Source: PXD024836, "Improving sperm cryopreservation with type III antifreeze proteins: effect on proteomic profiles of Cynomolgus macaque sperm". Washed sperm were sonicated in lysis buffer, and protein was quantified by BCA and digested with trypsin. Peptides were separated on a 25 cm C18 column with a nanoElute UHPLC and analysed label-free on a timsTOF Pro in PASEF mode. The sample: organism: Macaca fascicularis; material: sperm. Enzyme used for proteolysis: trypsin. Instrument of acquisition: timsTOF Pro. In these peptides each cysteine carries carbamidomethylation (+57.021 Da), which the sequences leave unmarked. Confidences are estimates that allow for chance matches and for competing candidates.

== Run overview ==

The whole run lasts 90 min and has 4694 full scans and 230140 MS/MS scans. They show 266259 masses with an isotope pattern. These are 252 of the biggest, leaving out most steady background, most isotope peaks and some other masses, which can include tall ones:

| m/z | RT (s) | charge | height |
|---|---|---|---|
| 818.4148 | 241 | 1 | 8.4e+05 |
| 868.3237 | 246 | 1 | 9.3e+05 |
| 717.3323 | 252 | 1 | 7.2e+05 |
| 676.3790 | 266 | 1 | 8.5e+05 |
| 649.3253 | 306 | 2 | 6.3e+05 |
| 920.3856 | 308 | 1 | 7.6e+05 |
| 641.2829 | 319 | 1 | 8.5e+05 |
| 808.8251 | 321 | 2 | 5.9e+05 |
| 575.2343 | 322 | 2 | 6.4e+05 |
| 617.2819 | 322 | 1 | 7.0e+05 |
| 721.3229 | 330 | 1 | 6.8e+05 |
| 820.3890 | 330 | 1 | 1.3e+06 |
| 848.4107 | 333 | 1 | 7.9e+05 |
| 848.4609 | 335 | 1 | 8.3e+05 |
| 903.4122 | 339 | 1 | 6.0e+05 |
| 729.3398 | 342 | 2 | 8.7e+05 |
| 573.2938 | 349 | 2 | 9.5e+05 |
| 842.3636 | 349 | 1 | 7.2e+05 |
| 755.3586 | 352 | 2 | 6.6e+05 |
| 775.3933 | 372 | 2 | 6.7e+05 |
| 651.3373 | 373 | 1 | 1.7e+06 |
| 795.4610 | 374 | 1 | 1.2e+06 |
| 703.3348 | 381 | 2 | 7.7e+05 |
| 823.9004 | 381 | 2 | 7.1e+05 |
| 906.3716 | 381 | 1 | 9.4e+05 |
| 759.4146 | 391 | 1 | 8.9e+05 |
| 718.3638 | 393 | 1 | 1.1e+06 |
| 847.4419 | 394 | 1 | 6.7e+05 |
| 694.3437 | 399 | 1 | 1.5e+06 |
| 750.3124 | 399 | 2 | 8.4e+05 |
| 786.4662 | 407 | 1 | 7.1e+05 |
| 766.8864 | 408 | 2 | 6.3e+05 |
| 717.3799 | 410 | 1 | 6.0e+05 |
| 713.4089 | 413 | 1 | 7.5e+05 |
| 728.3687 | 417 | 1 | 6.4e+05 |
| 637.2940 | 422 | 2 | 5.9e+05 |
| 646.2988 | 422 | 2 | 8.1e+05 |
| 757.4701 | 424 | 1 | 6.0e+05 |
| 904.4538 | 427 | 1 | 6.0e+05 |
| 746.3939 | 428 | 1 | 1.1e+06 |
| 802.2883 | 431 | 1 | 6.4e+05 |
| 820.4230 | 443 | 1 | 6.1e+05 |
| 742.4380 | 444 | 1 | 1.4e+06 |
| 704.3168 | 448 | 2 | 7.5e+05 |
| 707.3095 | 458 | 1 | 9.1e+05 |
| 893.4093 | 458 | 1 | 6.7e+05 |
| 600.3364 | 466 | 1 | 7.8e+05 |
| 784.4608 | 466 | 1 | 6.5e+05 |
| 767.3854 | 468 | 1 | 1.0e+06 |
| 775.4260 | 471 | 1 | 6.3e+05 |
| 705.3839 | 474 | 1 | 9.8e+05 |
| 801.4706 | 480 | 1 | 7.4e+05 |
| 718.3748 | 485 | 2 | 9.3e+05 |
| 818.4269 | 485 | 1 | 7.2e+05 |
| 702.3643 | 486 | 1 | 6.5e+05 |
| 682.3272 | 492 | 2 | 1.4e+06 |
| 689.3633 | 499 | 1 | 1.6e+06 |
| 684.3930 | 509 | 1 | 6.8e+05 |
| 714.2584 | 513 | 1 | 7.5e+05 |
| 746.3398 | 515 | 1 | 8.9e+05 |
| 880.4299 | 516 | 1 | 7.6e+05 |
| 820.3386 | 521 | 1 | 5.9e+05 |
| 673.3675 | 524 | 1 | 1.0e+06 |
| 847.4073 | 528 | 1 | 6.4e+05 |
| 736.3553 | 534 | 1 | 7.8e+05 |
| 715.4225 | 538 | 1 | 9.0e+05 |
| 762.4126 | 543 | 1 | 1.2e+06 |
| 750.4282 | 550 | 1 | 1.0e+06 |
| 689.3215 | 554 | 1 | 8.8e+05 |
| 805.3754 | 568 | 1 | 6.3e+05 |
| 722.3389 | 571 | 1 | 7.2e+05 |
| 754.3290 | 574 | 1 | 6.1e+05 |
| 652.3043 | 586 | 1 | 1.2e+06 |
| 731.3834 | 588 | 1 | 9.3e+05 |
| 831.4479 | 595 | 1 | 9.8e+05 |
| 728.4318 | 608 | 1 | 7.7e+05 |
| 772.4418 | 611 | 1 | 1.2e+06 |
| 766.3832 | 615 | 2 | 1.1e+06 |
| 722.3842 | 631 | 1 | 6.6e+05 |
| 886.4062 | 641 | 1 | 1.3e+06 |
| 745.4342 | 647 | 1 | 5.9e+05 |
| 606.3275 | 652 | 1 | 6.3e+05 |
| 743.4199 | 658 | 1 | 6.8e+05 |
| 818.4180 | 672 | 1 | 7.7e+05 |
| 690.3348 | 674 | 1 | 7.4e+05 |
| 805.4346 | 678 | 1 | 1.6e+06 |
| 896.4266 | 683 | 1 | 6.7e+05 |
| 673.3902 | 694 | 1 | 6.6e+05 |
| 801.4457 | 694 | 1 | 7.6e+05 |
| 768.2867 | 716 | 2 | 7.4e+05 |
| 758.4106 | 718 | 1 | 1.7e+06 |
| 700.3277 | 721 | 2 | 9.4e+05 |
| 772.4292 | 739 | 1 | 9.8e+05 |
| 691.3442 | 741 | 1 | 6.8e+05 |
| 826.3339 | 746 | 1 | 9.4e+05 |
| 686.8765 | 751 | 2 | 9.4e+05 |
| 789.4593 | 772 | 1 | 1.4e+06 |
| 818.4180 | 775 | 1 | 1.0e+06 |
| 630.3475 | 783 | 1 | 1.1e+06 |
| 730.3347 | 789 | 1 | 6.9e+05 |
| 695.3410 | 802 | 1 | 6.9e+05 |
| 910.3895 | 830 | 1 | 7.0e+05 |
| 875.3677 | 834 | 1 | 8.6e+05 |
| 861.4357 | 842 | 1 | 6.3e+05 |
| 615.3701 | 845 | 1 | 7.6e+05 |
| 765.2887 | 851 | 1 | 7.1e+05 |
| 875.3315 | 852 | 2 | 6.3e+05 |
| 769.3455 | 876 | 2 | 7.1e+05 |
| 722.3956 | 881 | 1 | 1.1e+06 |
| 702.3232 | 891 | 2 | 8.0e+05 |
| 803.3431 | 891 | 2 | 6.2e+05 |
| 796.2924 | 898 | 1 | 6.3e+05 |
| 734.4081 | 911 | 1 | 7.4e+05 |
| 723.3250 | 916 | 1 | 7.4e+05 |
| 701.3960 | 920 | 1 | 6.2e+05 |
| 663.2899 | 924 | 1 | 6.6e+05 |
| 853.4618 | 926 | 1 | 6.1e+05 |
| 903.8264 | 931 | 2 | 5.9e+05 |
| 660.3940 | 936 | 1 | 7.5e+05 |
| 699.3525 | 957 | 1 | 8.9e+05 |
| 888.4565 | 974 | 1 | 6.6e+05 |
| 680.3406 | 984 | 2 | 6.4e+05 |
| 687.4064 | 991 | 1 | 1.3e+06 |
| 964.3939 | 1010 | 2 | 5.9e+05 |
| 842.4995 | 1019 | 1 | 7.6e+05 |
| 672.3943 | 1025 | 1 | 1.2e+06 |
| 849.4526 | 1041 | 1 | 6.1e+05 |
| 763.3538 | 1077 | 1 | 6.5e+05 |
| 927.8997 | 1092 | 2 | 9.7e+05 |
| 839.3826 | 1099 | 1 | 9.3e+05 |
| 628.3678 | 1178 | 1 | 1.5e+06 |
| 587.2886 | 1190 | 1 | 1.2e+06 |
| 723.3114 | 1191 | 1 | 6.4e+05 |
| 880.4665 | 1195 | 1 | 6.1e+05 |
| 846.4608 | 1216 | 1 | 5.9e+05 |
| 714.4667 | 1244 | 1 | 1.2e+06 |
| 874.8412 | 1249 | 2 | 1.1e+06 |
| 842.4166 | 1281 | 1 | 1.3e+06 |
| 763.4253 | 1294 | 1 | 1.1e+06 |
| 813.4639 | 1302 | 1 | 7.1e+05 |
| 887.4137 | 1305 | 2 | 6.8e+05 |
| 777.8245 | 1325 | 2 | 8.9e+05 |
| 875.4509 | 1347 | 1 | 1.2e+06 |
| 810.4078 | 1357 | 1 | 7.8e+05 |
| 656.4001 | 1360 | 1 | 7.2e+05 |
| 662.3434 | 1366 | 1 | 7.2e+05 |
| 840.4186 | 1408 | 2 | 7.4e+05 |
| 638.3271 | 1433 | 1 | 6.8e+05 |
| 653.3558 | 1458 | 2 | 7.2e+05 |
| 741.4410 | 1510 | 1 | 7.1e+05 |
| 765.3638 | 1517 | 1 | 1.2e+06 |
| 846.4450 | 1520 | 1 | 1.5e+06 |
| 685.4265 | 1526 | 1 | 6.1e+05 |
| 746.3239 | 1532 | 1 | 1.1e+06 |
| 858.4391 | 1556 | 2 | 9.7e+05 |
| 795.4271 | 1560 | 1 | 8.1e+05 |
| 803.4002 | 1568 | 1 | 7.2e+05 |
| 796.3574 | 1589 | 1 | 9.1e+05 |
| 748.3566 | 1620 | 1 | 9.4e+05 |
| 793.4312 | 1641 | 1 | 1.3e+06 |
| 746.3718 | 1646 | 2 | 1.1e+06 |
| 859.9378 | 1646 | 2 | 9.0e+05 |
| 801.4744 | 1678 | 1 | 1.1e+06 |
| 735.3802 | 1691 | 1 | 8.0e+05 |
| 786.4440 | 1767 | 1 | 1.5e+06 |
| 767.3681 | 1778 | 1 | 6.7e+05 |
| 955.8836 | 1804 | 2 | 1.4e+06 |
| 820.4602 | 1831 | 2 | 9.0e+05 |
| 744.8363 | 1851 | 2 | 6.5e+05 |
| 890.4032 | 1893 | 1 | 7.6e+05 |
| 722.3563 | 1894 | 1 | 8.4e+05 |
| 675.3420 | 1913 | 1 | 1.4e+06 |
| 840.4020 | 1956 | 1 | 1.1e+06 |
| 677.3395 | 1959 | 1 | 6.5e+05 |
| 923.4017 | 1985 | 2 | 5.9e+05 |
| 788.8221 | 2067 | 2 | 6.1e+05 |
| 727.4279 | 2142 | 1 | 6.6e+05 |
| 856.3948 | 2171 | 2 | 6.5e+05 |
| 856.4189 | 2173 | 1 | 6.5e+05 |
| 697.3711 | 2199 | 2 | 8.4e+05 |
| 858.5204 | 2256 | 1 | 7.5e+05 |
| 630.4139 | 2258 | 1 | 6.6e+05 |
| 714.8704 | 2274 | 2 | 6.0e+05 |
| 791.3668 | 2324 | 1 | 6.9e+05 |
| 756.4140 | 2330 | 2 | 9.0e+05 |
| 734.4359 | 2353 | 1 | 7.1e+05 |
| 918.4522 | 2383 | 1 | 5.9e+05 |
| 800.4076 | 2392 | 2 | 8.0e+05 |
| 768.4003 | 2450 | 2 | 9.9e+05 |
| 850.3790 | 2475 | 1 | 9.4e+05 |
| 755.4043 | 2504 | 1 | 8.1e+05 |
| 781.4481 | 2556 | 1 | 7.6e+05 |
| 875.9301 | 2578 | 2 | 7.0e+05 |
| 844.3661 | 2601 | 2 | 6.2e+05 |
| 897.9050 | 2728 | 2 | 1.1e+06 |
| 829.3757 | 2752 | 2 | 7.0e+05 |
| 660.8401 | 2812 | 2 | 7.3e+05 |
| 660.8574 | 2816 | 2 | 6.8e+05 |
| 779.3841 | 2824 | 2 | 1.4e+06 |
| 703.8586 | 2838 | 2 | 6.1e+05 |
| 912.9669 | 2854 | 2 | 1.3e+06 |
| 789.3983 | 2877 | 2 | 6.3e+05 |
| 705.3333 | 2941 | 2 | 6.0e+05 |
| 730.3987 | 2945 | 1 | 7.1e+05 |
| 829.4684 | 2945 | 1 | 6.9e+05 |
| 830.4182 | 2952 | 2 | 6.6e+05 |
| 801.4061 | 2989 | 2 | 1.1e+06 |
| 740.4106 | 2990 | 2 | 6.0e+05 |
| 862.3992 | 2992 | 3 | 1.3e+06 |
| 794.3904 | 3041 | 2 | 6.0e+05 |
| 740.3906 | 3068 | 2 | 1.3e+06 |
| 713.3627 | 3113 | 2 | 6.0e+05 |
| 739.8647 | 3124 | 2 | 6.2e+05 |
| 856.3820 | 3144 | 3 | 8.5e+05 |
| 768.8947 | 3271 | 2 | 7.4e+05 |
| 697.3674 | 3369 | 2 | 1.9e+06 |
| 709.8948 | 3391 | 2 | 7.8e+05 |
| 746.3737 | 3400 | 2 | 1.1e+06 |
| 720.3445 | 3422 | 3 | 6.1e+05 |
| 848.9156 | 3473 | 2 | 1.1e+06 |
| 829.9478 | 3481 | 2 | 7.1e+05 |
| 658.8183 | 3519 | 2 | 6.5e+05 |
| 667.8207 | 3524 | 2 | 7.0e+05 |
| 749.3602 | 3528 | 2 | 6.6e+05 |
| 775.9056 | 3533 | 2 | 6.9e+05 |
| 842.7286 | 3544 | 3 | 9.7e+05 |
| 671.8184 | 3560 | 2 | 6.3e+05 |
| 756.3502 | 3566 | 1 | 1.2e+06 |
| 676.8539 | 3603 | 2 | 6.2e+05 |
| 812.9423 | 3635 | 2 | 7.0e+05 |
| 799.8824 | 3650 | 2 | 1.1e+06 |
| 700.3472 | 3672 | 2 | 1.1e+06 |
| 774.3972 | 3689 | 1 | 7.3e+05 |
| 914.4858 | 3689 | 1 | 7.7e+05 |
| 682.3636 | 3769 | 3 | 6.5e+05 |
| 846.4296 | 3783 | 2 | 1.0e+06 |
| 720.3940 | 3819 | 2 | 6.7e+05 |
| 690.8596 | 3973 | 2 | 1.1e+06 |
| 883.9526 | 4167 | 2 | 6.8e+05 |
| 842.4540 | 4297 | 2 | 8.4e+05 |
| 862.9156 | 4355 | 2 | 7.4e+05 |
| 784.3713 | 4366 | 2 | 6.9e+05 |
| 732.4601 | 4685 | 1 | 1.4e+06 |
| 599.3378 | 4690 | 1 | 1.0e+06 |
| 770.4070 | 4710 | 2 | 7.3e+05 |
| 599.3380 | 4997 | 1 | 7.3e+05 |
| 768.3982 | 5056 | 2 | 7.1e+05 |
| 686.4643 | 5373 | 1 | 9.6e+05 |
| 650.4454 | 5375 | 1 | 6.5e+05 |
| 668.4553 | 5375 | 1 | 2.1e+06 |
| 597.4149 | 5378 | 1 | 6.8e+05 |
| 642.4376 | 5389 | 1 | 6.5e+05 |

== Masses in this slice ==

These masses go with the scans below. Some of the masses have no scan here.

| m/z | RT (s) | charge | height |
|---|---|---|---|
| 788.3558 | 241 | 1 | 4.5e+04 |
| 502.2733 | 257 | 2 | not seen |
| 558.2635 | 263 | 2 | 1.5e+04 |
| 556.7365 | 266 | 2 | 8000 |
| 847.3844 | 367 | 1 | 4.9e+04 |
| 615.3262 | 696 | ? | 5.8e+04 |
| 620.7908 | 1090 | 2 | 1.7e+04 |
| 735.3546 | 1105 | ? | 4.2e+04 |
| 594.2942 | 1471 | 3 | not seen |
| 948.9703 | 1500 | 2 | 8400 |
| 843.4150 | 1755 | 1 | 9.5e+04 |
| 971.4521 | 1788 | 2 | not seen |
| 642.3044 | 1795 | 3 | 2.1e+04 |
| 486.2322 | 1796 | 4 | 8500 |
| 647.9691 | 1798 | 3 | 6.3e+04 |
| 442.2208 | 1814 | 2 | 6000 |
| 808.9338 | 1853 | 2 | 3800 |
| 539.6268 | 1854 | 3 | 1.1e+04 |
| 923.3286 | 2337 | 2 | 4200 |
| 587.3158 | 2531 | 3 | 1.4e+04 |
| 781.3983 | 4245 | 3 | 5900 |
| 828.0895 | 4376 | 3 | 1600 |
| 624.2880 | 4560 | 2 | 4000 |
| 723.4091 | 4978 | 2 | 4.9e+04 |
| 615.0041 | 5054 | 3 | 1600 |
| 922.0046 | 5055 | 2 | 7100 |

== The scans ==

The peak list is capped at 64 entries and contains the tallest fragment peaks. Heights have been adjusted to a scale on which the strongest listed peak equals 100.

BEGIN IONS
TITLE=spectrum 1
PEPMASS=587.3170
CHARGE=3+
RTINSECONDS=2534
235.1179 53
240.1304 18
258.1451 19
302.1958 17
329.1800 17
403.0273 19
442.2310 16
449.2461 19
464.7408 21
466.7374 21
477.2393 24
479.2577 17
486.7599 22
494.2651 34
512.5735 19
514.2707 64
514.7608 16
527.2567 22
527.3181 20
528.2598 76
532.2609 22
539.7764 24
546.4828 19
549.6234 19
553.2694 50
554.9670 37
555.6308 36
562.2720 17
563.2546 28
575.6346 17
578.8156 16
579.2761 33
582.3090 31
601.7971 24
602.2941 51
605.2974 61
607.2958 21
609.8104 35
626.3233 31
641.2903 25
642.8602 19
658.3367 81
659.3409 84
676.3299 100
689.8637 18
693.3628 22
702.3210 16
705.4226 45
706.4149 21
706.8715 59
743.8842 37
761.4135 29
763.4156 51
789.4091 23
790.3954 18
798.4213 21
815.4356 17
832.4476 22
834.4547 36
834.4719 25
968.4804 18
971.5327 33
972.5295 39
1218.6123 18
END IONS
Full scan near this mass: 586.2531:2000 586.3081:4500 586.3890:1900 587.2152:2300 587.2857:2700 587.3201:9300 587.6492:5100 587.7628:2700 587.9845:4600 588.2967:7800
Assignments:
b2 235.1179
y2-NH3 258.1451
y3-NH3 329.1800
a4 449.2461
b4 477.2393
internal IHEF 527.2567
b9^2 528.2598
y14^3 554.9670
b10^2 601.7971
b5 605.2974
b11^2 658.3367
b6 676.3299
y6 705.4226
y12^2 706.8715
y13^2 763.4156
b7 789.4091
b14-H2O^2 798.4213
y7 834.4719
y8 971.5327
y8 iso1 972.5295
Assignment: PHIEQAIHEFLVAQK
Estimated confidence: near certain, 99%
Not ruled out: none

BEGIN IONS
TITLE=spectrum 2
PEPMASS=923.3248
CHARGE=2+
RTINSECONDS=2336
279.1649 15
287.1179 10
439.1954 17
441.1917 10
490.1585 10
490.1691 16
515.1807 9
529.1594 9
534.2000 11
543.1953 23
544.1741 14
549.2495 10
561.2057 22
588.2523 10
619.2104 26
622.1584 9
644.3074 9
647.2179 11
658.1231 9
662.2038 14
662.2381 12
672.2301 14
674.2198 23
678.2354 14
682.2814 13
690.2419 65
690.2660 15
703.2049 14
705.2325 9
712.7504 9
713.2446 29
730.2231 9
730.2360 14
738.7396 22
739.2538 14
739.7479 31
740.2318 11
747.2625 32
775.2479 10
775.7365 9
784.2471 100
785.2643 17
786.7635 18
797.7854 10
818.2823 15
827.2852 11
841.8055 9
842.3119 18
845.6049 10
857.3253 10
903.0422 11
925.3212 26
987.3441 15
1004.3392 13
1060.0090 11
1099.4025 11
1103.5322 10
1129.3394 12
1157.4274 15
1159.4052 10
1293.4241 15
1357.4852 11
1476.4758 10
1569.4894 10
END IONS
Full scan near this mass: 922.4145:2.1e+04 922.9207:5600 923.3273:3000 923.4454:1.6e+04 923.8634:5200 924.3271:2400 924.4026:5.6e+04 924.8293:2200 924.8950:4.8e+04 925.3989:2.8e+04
Assignments:
y2 279.1649
y3 439.1954
b5 490.1691
b6-H2O 543.1953
b6-NH3 544.1741
b6 561.2057
b7-H2O 672.2301
y5 682.2814
b7 690.2419
b8-NH3 730.2360
b8 747.2625
b9-NH3 827.2852
y6 842.3119
b10-NH3 987.3441
b10 1004.3392
y8 1099.4025
b12 1293.4241
Assignment: AGSNCAEGPCCENCLF
Estimated confidence: near certain, 99%
Not ruled out: none

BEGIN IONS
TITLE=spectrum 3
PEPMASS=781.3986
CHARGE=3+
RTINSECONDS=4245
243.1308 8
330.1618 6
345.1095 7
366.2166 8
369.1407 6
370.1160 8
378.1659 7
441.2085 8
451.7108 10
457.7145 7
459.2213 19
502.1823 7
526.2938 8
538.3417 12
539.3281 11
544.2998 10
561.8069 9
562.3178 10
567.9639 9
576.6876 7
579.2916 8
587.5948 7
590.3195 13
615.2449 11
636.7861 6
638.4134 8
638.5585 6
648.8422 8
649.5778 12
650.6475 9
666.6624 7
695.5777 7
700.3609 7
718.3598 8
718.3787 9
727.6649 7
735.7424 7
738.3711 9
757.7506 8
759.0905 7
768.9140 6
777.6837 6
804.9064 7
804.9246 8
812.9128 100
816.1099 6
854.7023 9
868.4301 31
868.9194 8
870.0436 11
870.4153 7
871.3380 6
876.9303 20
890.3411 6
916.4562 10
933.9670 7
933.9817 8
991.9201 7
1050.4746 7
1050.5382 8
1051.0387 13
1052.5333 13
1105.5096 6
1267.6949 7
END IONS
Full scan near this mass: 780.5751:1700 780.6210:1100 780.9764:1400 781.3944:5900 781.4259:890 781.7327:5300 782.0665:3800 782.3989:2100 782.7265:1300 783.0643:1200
Assignments:
b2 243.1308
b3 330.1618
b4-H2O 459.2213
y4 538.3417
a5 562.3178
b5 590.3195
b6-H2O 700.3609
b6 718.3787
y13^2 812.9128
y14-NH3^2 868.4301
y14^2 876.9303
y17^2 1050.5382
y17^2 iso1 1051.0387
Assignment: ELSFLQPCTQQMLEVHLLR
Estimated confidence: very likely, 90%
Not ruled out: none

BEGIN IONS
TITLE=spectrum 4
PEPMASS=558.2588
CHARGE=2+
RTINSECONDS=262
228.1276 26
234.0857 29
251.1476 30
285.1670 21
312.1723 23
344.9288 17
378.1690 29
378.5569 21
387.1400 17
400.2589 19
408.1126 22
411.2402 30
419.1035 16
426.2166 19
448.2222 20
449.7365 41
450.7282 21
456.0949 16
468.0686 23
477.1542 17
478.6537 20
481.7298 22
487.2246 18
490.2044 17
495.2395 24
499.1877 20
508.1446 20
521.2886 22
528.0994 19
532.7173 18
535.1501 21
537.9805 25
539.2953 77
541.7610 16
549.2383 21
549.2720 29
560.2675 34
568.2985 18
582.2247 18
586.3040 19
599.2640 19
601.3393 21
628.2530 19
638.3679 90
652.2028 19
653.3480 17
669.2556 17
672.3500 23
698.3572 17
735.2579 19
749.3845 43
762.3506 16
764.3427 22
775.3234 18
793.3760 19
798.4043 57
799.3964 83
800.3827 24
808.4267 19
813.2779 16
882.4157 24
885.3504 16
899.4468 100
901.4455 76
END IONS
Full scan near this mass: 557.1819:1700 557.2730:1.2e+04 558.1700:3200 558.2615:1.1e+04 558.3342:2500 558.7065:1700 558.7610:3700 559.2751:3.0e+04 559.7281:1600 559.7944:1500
Assignments:
y2 312.1723
y3 411.2402
internal CVQV 487.2246
y4-H2O 521.2886
y4 539.2953
parent-H2O^2 549.2720
y5 638.3679
y6 798.4043
y7-NH3 882.4157
y7 899.4468
Assignment: SETCVQVHR
Estimated confidence: near certain, 99%
Not ruled out: none

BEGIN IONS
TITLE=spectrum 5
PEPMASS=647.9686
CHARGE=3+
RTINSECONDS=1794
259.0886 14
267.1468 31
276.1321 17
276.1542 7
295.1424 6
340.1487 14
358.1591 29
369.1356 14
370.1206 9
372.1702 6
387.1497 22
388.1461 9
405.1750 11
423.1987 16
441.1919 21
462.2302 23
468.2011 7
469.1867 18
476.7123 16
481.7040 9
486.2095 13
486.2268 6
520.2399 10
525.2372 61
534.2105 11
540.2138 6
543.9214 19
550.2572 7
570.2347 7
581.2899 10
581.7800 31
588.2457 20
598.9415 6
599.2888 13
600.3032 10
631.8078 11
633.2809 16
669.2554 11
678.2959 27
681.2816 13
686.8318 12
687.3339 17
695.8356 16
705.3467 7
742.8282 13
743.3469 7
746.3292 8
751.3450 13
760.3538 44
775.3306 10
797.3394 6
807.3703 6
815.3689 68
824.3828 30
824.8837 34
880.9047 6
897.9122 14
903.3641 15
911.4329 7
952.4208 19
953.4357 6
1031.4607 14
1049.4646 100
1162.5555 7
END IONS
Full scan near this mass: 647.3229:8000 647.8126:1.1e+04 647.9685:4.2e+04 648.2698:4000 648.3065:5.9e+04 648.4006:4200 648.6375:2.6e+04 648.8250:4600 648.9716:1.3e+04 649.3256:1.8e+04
Assignments:
internal EE 259.0886
a2 267.1468
internal FQ 276.1321
y2 276.1542
b2 295.1424
internal EEV-H2O 340.1487
internal EEV 358.1591
internal QEE-H2O 369.1356
internal QEE 387.1497
internal FQE 405.1750
b3 423.1987
y3 462.2302
y7-NH3^2 468.2011
y7^2 476.7123
y8^2 525.2372
internal FQEE 534.2105
internal HSEW 540.2138
y9^2 581.7800
internal PHHSE 588.2457
y5 678.2959
b5 681.2816
y11-H2O^2 686.8318
y11-H2O^2 iso1 687.3339
y11^2 695.8356
y12-H2O^2 751.3450
y12^2 760.3538
y6-H2O 797.3394
y6 815.3689
y13^2 824.3828
b13-H2O^2 824.8837
y14^2 897.9122
y7 952.4208
y8-H2O 1031.4607
y8 1049.4646
y9 1162.5555
Assignment: FFQEEVIPHHSEWEK
Estimated confidence: near certain, 99%
Not ruled out: none

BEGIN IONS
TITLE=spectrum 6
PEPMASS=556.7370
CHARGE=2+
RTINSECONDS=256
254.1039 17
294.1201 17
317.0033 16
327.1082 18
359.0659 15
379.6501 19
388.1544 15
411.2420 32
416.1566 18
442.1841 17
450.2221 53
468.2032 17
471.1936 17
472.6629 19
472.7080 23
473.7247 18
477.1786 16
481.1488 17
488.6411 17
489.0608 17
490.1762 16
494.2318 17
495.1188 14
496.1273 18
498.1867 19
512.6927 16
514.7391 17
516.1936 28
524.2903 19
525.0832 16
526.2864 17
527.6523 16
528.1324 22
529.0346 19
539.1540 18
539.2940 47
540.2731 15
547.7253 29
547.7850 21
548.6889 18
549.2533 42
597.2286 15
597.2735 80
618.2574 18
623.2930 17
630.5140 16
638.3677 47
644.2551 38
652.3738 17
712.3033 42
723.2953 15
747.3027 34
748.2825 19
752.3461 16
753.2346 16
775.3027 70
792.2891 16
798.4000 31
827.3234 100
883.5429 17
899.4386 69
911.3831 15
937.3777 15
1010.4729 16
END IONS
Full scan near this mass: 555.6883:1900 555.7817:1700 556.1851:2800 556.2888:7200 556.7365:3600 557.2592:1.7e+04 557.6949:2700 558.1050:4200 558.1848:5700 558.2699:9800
Assignments:
b6^2 388.1544
b4-H2O 498.1867
b4 516.1936
parent-H2O^2 547.7253
y4 597.2735
b5 644.2551
y5 712.3033
a6 747.3027
b6 775.3027
y6 827.3234
Assignment: ERDDQMYR
Estimated confidence: near certain, 99%
Not ruled out: none

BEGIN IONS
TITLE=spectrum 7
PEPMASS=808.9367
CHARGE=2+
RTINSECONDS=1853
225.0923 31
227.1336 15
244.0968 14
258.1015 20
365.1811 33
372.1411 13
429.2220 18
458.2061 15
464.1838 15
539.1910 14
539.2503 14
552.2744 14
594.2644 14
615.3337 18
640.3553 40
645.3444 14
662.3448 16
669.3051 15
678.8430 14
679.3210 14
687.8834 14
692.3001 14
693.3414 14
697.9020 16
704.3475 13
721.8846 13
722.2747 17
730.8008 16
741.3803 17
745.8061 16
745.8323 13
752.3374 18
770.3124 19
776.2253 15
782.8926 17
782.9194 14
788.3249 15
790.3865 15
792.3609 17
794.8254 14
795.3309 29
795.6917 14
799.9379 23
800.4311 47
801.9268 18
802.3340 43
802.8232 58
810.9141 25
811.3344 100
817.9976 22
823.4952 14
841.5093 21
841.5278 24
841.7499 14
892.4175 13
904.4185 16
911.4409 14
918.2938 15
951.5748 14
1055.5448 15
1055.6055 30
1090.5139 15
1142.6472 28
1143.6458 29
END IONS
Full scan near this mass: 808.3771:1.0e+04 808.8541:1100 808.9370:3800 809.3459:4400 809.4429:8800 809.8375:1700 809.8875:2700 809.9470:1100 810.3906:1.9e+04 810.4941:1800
Assignments:
b2 225.0923
y11^2 640.3553
y12-H2O^2 687.8834
b13^2 721.8846
parent-H2O^2 799.9379
parent-NH3^2 800.4311
y7 841.5278
b8 904.4185
y9 1055.6055
y10 1142.6472
y10 iso1 1143.6458
Assignment: SHLHSVDQLLALQR
Estimated confidence: very likely, 90%
Not ruled out: none

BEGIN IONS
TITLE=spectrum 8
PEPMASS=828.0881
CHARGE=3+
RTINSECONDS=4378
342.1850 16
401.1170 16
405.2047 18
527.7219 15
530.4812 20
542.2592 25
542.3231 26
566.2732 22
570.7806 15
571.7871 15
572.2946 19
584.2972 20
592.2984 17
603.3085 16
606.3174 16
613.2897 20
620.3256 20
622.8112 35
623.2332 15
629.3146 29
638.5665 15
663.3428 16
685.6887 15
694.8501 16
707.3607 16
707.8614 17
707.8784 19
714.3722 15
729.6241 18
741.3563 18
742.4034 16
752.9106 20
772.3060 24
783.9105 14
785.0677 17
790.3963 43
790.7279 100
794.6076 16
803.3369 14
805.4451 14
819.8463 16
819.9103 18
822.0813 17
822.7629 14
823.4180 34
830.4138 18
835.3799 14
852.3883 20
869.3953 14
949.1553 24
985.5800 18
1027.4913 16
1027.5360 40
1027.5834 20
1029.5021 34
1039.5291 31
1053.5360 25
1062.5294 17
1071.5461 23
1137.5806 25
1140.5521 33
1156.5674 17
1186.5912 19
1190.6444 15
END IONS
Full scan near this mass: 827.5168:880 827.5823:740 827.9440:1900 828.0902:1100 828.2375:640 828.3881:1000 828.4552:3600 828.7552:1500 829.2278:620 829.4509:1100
Assignments:
b3 342.1850
y4 405.2047
y5 542.2592
y11^2 570.7806
y6 613.2897
y12^2 620.3256
internal PDQFLL 714.3722
y7 741.3563
y22^3 790.3963
y22^3 iso1 790.7279
parent-H2O^3 822.0813
y8-NH3 852.3883
y19^2 1027.5360
b9 1029.5021
b19^2 1039.5291
y10 1053.5360
y20-NH3^2 1062.5294
y11 1140.5521
Assignment: IPMSPDQFLLTVSALQQAHNSGK
Estimated confidence: very likely, 90%
Not ruled out: none

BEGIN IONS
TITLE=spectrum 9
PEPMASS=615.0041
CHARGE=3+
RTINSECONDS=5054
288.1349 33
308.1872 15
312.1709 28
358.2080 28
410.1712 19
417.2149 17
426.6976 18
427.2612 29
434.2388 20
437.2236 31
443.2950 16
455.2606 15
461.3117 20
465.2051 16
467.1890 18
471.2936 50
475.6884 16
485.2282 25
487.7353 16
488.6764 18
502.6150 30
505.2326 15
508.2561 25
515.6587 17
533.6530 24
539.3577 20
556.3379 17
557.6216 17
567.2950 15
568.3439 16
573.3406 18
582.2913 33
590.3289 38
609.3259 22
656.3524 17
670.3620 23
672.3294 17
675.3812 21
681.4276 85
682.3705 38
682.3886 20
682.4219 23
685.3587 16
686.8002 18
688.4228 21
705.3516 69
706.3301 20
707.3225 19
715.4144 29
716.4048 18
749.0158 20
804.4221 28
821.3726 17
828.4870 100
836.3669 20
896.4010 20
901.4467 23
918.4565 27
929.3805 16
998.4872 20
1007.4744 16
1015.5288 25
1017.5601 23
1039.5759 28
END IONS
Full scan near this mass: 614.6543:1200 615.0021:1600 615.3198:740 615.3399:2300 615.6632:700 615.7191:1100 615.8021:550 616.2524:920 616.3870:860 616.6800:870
Assignments:
internal VMG 288.1349
internal PIF 358.2080
y4-NH3 417.2149
y4 434.2388
a4 443.2950
internal PIFP 455.2606
b4 471.2936
y10^2 508.2561
b5 568.3439
y6 590.3289
parent-NH3^3 609.3259
b6 681.4276
y7 705.3516
internal PIFPLF 715.4144
y8 804.4221
b7 828.4870
y9-NH3 901.4467
y9 918.4565
y10-NH3 998.4872
y10 1015.5288
b9 1039.5759
Assignment: IPIFPLFPNVDGVVMGK
Estimated confidence: near certain, 98%
Not ruled out: none

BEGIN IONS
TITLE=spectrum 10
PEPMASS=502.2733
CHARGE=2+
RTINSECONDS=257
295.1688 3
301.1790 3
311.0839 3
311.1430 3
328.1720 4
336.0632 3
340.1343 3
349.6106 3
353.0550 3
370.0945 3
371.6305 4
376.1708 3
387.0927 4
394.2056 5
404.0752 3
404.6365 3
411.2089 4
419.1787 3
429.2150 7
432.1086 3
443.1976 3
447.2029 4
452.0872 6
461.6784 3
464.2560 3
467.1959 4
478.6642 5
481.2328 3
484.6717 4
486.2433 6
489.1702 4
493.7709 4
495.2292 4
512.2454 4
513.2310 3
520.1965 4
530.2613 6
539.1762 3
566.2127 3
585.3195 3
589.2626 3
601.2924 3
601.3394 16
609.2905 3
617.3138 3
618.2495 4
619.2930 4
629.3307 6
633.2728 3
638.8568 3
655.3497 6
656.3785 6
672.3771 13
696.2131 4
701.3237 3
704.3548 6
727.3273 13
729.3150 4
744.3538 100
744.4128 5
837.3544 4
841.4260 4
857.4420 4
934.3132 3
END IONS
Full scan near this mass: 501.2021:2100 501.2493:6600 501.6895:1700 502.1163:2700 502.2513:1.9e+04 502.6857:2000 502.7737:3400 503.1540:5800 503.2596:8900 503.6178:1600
Assignments:
b3-NH3 311.1430
b3 328.1720
b4-H2O 411.2089
b4 429.2150
b5-H2O 512.2454
b5-NH3 513.2310
b5 530.2613
a6 601.3394
b6 629.3307
b7-NH3 727.3273
b7 744.3538
b8 857.4420
Assignment: RGNTTVDIK
Estimated confidence: near certain, 98%
Not ruled out: none

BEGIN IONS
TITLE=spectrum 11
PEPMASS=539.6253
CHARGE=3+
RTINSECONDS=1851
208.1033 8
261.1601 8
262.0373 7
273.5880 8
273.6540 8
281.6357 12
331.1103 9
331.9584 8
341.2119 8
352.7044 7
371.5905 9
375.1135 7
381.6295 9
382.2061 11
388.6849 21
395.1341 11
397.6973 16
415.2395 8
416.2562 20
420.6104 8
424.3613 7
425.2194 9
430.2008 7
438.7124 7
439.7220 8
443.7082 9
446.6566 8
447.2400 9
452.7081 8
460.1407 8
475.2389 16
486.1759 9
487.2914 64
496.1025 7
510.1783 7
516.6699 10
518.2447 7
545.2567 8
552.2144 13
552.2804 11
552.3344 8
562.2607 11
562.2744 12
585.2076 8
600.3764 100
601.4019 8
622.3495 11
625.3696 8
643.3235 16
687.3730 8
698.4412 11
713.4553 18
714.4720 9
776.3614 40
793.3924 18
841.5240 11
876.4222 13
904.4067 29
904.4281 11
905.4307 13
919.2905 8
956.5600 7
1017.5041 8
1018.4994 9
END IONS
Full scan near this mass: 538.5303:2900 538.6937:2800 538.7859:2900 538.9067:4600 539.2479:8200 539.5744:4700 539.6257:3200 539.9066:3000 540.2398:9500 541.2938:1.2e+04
Assignments:
b5^2 281.6357
b7^2 388.6849
y3 416.2562
b8-H2O^2 443.7082
a4 447.2400
b8^2 452.7081
b4 475.2389
y4 487.2914
b5 562.2744
y5 600.3764
b6-H2O 643.3235
y6 713.4553
b7 776.3614
y7 841.5240
a8 876.4222
b8 904.4281
y8 956.5600
b9 1017.5041
b9 iso1 1018.4994
Assignment: SHLHSVDQLLALQR
Estimated confidence: near certain, 99%
Not ruled out: none

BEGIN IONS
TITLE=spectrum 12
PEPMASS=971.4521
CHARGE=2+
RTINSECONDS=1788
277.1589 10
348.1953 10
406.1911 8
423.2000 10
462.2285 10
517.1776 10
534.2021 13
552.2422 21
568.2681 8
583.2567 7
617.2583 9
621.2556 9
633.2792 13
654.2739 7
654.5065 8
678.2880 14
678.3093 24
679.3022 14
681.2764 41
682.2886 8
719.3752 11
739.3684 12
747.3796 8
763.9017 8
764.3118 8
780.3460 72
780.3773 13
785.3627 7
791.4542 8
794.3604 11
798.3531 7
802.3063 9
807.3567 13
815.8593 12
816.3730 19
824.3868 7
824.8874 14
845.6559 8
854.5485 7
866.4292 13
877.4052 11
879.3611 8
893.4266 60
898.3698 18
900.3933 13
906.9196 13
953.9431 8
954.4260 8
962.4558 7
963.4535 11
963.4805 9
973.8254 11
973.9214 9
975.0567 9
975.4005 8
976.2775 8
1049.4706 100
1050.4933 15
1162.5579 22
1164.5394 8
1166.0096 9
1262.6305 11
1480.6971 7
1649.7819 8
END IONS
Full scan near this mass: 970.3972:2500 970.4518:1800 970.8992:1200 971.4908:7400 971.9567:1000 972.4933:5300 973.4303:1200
The same neutral mass as scan 5, in a different charge state and at about the same time. Recurring here: that scan's b3, b5, y3, y5, y8, y9 and y13^2.
Assignments:
b3 423.2000
y3 462.2285
b4 552.2422
y5 678.3093
b5 681.2764
b6 780.3460
y6-NH3 798.3531
y13-NH3^2 815.8593
y13^2 824.3868
b13-H2O^2 824.8874
b7 893.4266
parent-H2O^2 962.4558
y8 1049.4706
y9 1162.5579
b12 1480.6971
Assignment: FFQEEVIPHHSEWEK
Estimated confidence: near certain, 99%
Not ruled out: none

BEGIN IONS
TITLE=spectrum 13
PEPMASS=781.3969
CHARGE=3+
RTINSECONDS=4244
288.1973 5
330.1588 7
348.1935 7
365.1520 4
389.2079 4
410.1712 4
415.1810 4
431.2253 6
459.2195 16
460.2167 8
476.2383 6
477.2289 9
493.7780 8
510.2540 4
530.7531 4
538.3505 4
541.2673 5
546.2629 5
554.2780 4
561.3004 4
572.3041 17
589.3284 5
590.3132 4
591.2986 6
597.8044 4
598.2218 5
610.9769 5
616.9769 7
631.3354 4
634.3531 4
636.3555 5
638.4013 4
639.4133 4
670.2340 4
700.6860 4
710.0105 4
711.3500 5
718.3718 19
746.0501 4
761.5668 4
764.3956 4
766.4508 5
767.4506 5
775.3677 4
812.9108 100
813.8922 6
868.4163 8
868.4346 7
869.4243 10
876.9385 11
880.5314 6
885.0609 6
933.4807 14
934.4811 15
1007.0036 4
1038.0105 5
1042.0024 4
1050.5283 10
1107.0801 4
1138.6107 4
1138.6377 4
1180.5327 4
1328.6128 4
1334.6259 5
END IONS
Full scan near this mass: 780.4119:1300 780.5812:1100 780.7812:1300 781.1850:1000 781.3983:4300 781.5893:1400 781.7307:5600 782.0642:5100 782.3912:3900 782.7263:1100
Same precursor as scan 3 and at about the same time. The peaks in common include that scan's b3, b5, b6, y13^2, y14^2 and y17^2.
Assignments:
y2 288.1973
b3 330.1588
b4-H2O 459.2195
b4 477.2289
y9-NH3^2 561.3004
b5-H2O 572.3041
b5 590.3132
y17^3 700.6860
b6 718.3718
y12^2 764.3956
y6 766.4508
y13^2 812.9108
y14-NH3^2 868.4346
y14^2 876.9385
y15^2 933.4807
y16^2 1007.0036
y17-NH3^2 1042.0024
y17^2 1050.5283
y18^2 1107.0801
y9 1138.6377
Assignment: ELSFLQPCTQQMLEVHLLR
Estimated confidence: near certain, 99%
Not ruled out: none

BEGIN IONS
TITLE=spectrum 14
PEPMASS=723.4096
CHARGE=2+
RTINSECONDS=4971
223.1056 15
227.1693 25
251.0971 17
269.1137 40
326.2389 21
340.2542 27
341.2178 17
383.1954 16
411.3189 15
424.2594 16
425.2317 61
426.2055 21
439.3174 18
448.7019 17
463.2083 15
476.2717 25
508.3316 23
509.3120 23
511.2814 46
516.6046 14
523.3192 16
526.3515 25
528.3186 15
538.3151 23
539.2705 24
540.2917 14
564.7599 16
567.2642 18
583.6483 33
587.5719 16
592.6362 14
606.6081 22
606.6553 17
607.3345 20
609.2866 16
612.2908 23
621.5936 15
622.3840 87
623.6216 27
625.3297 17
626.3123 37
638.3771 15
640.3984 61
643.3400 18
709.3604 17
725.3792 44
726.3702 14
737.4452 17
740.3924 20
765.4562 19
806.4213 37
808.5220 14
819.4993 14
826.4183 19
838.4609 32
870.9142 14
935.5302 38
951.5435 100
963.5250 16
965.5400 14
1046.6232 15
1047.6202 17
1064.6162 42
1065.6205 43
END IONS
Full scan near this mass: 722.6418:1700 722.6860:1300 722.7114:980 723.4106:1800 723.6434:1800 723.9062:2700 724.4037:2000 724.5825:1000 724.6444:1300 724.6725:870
Assignments:
b2 227.1693
y2-H2O 251.0971
y2 269.1137
internal IIV 326.2389
b3 340.2542
internal PVDI 425.2317
b4 439.3174
b5 526.3515
internal PVDIL 538.3151
b6-H2O 622.3840
b6 640.3984
y6 709.3604
b7 737.4452
y7 806.4213
b8-NH3 819.4993
b9 951.5435
b10-H2O 1046.6232
b10-NH3 1047.6202
b10 1064.6162
b10 iso1 1065.6205
Assignment: LIIVSNPVDILSY
Estimated confidence: near certain, 99%
Not ruled out: none

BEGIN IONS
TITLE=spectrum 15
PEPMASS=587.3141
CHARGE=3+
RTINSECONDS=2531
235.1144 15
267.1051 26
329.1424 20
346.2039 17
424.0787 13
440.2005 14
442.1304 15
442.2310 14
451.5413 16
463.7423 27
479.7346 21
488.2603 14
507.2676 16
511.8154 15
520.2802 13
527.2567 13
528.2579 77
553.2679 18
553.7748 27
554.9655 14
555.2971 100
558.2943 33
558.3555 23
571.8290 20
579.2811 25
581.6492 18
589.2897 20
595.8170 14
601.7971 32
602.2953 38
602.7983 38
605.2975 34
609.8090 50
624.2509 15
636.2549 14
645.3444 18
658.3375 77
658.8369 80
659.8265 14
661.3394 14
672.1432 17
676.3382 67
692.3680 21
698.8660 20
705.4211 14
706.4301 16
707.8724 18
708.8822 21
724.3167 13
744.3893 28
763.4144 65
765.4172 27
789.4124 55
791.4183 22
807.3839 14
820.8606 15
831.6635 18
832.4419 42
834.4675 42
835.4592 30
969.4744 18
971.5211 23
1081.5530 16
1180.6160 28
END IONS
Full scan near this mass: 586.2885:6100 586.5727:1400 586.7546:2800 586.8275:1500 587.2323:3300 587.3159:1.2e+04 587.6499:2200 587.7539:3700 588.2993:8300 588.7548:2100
Same precursor as scan 1 and at about the same time. The peaks in common include that scan's b9^2, b10^2, b11^2, y6, y7, y8, y13^2 and y14^3.
Assignments:
b2 235.1144
internal EQA 329.1424
y3 346.2039
b8^2 463.7423
internal IHEF 527.2567
b9^2 528.2579
y14^3 554.9655
y5 558.3555
parent-NH3^3 581.6492
b10^2 601.7971
b10^2 iso1 602.2953
b10^2 iso2 602.7983
b5 605.2975
b11^2 658.3375
b11^2 iso1 658.8369
b6 676.3382
b12-H2O^2 698.8660
y6 705.4211
b12^2 707.8724
y13^2 763.4144
b7 789.4124
y7 834.4675
y8 971.5211
Assignment: PHIEQAIHEFLVAQK
Estimated confidence: near certain, 99%
Not ruled out: none

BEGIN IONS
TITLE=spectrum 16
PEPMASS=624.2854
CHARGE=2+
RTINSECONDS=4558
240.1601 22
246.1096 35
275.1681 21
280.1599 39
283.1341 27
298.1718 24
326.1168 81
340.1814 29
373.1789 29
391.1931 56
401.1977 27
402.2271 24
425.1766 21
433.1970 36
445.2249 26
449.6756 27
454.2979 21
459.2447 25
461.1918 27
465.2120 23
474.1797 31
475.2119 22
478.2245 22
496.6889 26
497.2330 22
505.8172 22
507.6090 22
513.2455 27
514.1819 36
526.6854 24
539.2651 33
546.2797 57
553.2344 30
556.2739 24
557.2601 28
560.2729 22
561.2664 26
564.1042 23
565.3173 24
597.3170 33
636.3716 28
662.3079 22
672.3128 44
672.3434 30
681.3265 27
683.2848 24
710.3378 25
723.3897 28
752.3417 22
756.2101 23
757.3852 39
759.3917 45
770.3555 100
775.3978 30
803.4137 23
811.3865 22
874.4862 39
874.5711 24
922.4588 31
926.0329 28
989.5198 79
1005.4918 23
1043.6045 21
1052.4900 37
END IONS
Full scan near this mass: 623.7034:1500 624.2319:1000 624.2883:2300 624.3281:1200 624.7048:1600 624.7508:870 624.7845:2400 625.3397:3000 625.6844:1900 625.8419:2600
Assignments:
internal LSP 298.1718
y2 326.1168
b3-H2O 373.1789
b3 391.1931
b4-NH3 461.1918
b4 478.2245
b5-H2O 557.2601
b6 662.3079
y6-H2O 752.3417
b7-H2O 757.3852
y6 770.3555
b7 775.3978
b8 922.4588
b9-NH3 1052.4900
Assignment: YNLSPSIFFC
Estimated confidence: near certain, 98%
Not ruled out: none

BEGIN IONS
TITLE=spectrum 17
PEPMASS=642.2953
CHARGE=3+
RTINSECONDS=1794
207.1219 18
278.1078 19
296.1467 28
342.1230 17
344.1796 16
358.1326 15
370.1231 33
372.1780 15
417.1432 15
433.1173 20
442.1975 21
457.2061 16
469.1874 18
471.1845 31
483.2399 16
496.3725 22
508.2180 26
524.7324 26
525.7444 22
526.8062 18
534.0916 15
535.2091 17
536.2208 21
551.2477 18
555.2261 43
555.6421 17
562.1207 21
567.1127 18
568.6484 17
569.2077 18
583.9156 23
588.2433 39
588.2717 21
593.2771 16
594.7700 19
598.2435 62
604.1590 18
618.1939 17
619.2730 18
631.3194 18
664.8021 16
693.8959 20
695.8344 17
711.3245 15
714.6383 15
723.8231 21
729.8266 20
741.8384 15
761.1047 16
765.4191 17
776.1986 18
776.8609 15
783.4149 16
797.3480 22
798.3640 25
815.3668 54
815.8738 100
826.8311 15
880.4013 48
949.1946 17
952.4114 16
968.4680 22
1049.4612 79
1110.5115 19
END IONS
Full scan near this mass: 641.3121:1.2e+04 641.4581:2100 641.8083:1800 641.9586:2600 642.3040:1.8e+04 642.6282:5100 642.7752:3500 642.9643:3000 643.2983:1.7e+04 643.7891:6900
Compared with scan 5, the neutral mass is about 17.02 Da lighter. The peaks in common include that scan's y6, y7, y8 and y11^2. Moved by the same mass, divided by the ion's charge: scan 5's y13^2 to 815.8738.
Assignments:
y4^2 296.1467
internal Q(-17.03)EE 370.1231
internal Q(-17.03)EEV 469.1874
b4 535.2091
internal PHHSE 588.2433
y10^2 631.3194
y11^2 695.8344
b12-NH3^2 723.8231
y6-H2O 797.3480
y6 815.3668
y13^2 815.8738
y14-H2O^2 880.4013
y7 952.4114
y8 1049.4612
b9 1110.5115
Assignment: FFQ(-17.03)EEVIPHHSEWEK
Estimated confidence: toss-up, 60%
Not ruled out: none

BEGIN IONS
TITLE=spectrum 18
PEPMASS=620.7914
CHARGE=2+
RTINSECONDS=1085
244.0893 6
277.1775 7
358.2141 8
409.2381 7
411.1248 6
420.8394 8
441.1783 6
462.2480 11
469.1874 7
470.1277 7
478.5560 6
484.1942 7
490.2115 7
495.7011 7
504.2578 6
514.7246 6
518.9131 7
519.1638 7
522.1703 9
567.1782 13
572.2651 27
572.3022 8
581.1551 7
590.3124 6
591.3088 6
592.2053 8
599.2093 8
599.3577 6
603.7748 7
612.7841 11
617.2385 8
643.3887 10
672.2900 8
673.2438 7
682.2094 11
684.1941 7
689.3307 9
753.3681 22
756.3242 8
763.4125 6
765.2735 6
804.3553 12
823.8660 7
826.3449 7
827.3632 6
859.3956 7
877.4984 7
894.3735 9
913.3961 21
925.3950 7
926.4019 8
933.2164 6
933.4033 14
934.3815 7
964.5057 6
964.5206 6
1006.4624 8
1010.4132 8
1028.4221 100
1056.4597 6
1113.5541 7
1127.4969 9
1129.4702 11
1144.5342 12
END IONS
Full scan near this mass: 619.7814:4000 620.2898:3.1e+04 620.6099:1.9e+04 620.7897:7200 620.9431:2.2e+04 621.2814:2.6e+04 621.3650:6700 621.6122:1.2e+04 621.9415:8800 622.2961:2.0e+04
Assignments:
y4 462.2480
y8^2 514.7246
internal DCYQ 567.1782
y5-H2O 572.3022
y5 590.3124
y6 753.3681
b7 894.3735
y7 913.3961
y8-H2O 1010.4132
y8 1028.4221
y9 1127.4969
Assignment: LVDCYQDISK
Estimated confidence: near certain, 99%
Not ruled out: none

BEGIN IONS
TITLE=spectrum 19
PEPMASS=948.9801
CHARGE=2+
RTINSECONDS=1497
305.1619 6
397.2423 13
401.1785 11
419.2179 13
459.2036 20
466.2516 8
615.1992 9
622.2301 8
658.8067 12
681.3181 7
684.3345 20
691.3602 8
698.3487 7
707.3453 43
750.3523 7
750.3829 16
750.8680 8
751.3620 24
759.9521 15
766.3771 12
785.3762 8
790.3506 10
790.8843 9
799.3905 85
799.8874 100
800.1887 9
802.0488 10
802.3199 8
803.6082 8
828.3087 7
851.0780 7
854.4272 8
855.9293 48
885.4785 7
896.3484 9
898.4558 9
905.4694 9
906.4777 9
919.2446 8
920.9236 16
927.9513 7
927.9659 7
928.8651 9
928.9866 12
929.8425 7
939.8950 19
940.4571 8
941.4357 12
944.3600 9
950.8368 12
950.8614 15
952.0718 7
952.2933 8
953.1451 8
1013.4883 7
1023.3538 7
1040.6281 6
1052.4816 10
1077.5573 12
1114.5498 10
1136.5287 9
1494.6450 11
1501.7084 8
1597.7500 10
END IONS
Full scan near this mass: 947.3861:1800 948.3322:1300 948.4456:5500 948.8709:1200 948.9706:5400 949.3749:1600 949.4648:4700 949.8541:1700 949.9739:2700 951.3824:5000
Assignments:
b4 397.2423
y4 419.2179
y12^2 658.8067
y6 684.3345
y13-H2O^2 698.3487
y13^2 707.3453
y14^2 750.8680
y7 785.3762
y15-NH3^2 790.8843
y15^2 799.3905
y15^2 iso1 799.8874
y16^2 855.9293
y8 898.4558
y17^2 905.4694
parent-NH3^2 940.4571
y9 1013.4883
y10 1114.5498
y15 1597.7500
Assignment: SVIPSPTTTDLTHQNTGK
Estimated confidence: near certain, 99%
Not ruled out: none

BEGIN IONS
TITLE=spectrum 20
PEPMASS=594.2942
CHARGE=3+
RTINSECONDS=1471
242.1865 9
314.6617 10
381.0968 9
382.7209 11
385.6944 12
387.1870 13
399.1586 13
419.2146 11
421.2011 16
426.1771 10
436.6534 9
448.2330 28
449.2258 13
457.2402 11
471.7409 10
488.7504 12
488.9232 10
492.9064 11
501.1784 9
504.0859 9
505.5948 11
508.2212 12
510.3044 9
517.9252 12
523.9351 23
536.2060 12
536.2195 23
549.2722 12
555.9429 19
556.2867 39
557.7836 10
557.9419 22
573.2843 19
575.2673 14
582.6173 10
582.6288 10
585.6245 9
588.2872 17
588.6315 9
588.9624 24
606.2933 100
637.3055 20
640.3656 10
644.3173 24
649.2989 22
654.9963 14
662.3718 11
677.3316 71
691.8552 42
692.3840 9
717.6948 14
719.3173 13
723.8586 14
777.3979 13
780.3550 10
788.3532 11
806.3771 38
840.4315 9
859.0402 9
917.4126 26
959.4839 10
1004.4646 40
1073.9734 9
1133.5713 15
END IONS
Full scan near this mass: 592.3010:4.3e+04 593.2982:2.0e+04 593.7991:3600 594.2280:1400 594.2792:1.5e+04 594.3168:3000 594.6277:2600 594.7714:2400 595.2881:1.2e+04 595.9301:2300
Assignments:
b3 399.1586
y3 448.2330
a4 508.2212
b4 536.2195
y4 549.2722
y10-H2O^2 557.7836
b10^2 588.2872
y5 606.2933
b5 649.2989
internal PWHIK 662.3718
y6 677.3316
y12^2 691.8552
b13^2 723.8586
b6 777.3979
y7-H2O 788.3532
y7 806.3771
y9 1004.4646
Assignment: DPWHIKPTEAGTICR
Estimated confidence: near certain, 99%
Not ruled out: none

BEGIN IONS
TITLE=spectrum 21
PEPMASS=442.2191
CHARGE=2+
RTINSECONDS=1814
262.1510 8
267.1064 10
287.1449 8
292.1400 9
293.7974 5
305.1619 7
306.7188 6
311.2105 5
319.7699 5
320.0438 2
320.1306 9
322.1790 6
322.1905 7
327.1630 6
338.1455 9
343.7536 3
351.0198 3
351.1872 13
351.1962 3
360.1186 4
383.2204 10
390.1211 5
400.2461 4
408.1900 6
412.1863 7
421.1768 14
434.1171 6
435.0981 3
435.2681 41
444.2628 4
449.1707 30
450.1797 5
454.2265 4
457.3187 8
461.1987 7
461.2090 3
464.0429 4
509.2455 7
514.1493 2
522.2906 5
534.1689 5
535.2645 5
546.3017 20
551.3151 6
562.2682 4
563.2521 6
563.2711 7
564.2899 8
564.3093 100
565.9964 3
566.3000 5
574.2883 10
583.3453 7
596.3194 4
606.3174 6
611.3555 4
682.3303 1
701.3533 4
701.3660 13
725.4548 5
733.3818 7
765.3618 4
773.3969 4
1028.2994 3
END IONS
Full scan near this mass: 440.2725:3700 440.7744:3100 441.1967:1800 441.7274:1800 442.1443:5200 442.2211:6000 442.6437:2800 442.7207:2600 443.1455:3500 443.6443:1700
Assignments:
internal HE 267.1064
a3 292.1400
y2-NH3 305.1619
b3 320.1306
y2 322.1905
internal AHE 338.1455
y5^2 351.1872
a4 421.1768
y3 435.2681
b4 449.1707
y4-H2O 546.3017
b5 562.2682
y4 564.3093
y5 701.3660
Assignment: (-17.03)-QAHELFR
Estimated confidence: very likely, 90%
Not ruled out: none

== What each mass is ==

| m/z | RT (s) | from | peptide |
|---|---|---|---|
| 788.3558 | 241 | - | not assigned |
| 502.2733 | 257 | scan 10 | RGNTTVDIK |
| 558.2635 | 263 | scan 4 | SETCVQVHR |
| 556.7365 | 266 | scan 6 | ERDDQMYR |
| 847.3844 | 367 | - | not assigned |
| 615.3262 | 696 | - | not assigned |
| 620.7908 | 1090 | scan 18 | LVDCYQDISK |
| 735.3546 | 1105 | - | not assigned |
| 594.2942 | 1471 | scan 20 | DPWHIKPTEAGTICR |
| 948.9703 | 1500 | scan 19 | SVIPSPTTTDLTHQNTGK |
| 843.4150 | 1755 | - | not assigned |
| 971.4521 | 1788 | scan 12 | FFQEEVIPHHSEWEK |
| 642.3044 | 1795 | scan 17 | FFQ(-17.03)EEVIPHHSEWEK (uncertain) |
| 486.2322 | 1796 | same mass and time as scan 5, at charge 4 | FFQEEVIPHHSEWEK |
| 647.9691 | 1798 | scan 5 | FFQEEVIPHHSEWEK |
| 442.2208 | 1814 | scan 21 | (-17.03)-QAHELFR |
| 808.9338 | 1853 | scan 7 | SHLHSVDQLLALQR |
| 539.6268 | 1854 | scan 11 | SHLHSVDQLLALQR |
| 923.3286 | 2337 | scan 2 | AGSNCAEGPCCENCLF |
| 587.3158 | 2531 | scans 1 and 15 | PHIEQAIHEFLVAQK |
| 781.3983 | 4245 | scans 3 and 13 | ELSFLQPCTQQMLEVHLLR |
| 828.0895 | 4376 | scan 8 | IPMSPDQFLLTVSALQQAHNSGK |
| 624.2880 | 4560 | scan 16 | YNLSPSIFFC |
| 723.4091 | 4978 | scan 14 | LIIVSNPVDILSY |
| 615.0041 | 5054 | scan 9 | IPIFPLFPNVDGVVMGK |
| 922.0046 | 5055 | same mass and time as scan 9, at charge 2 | IPIFPLFPNVDGVVMGK |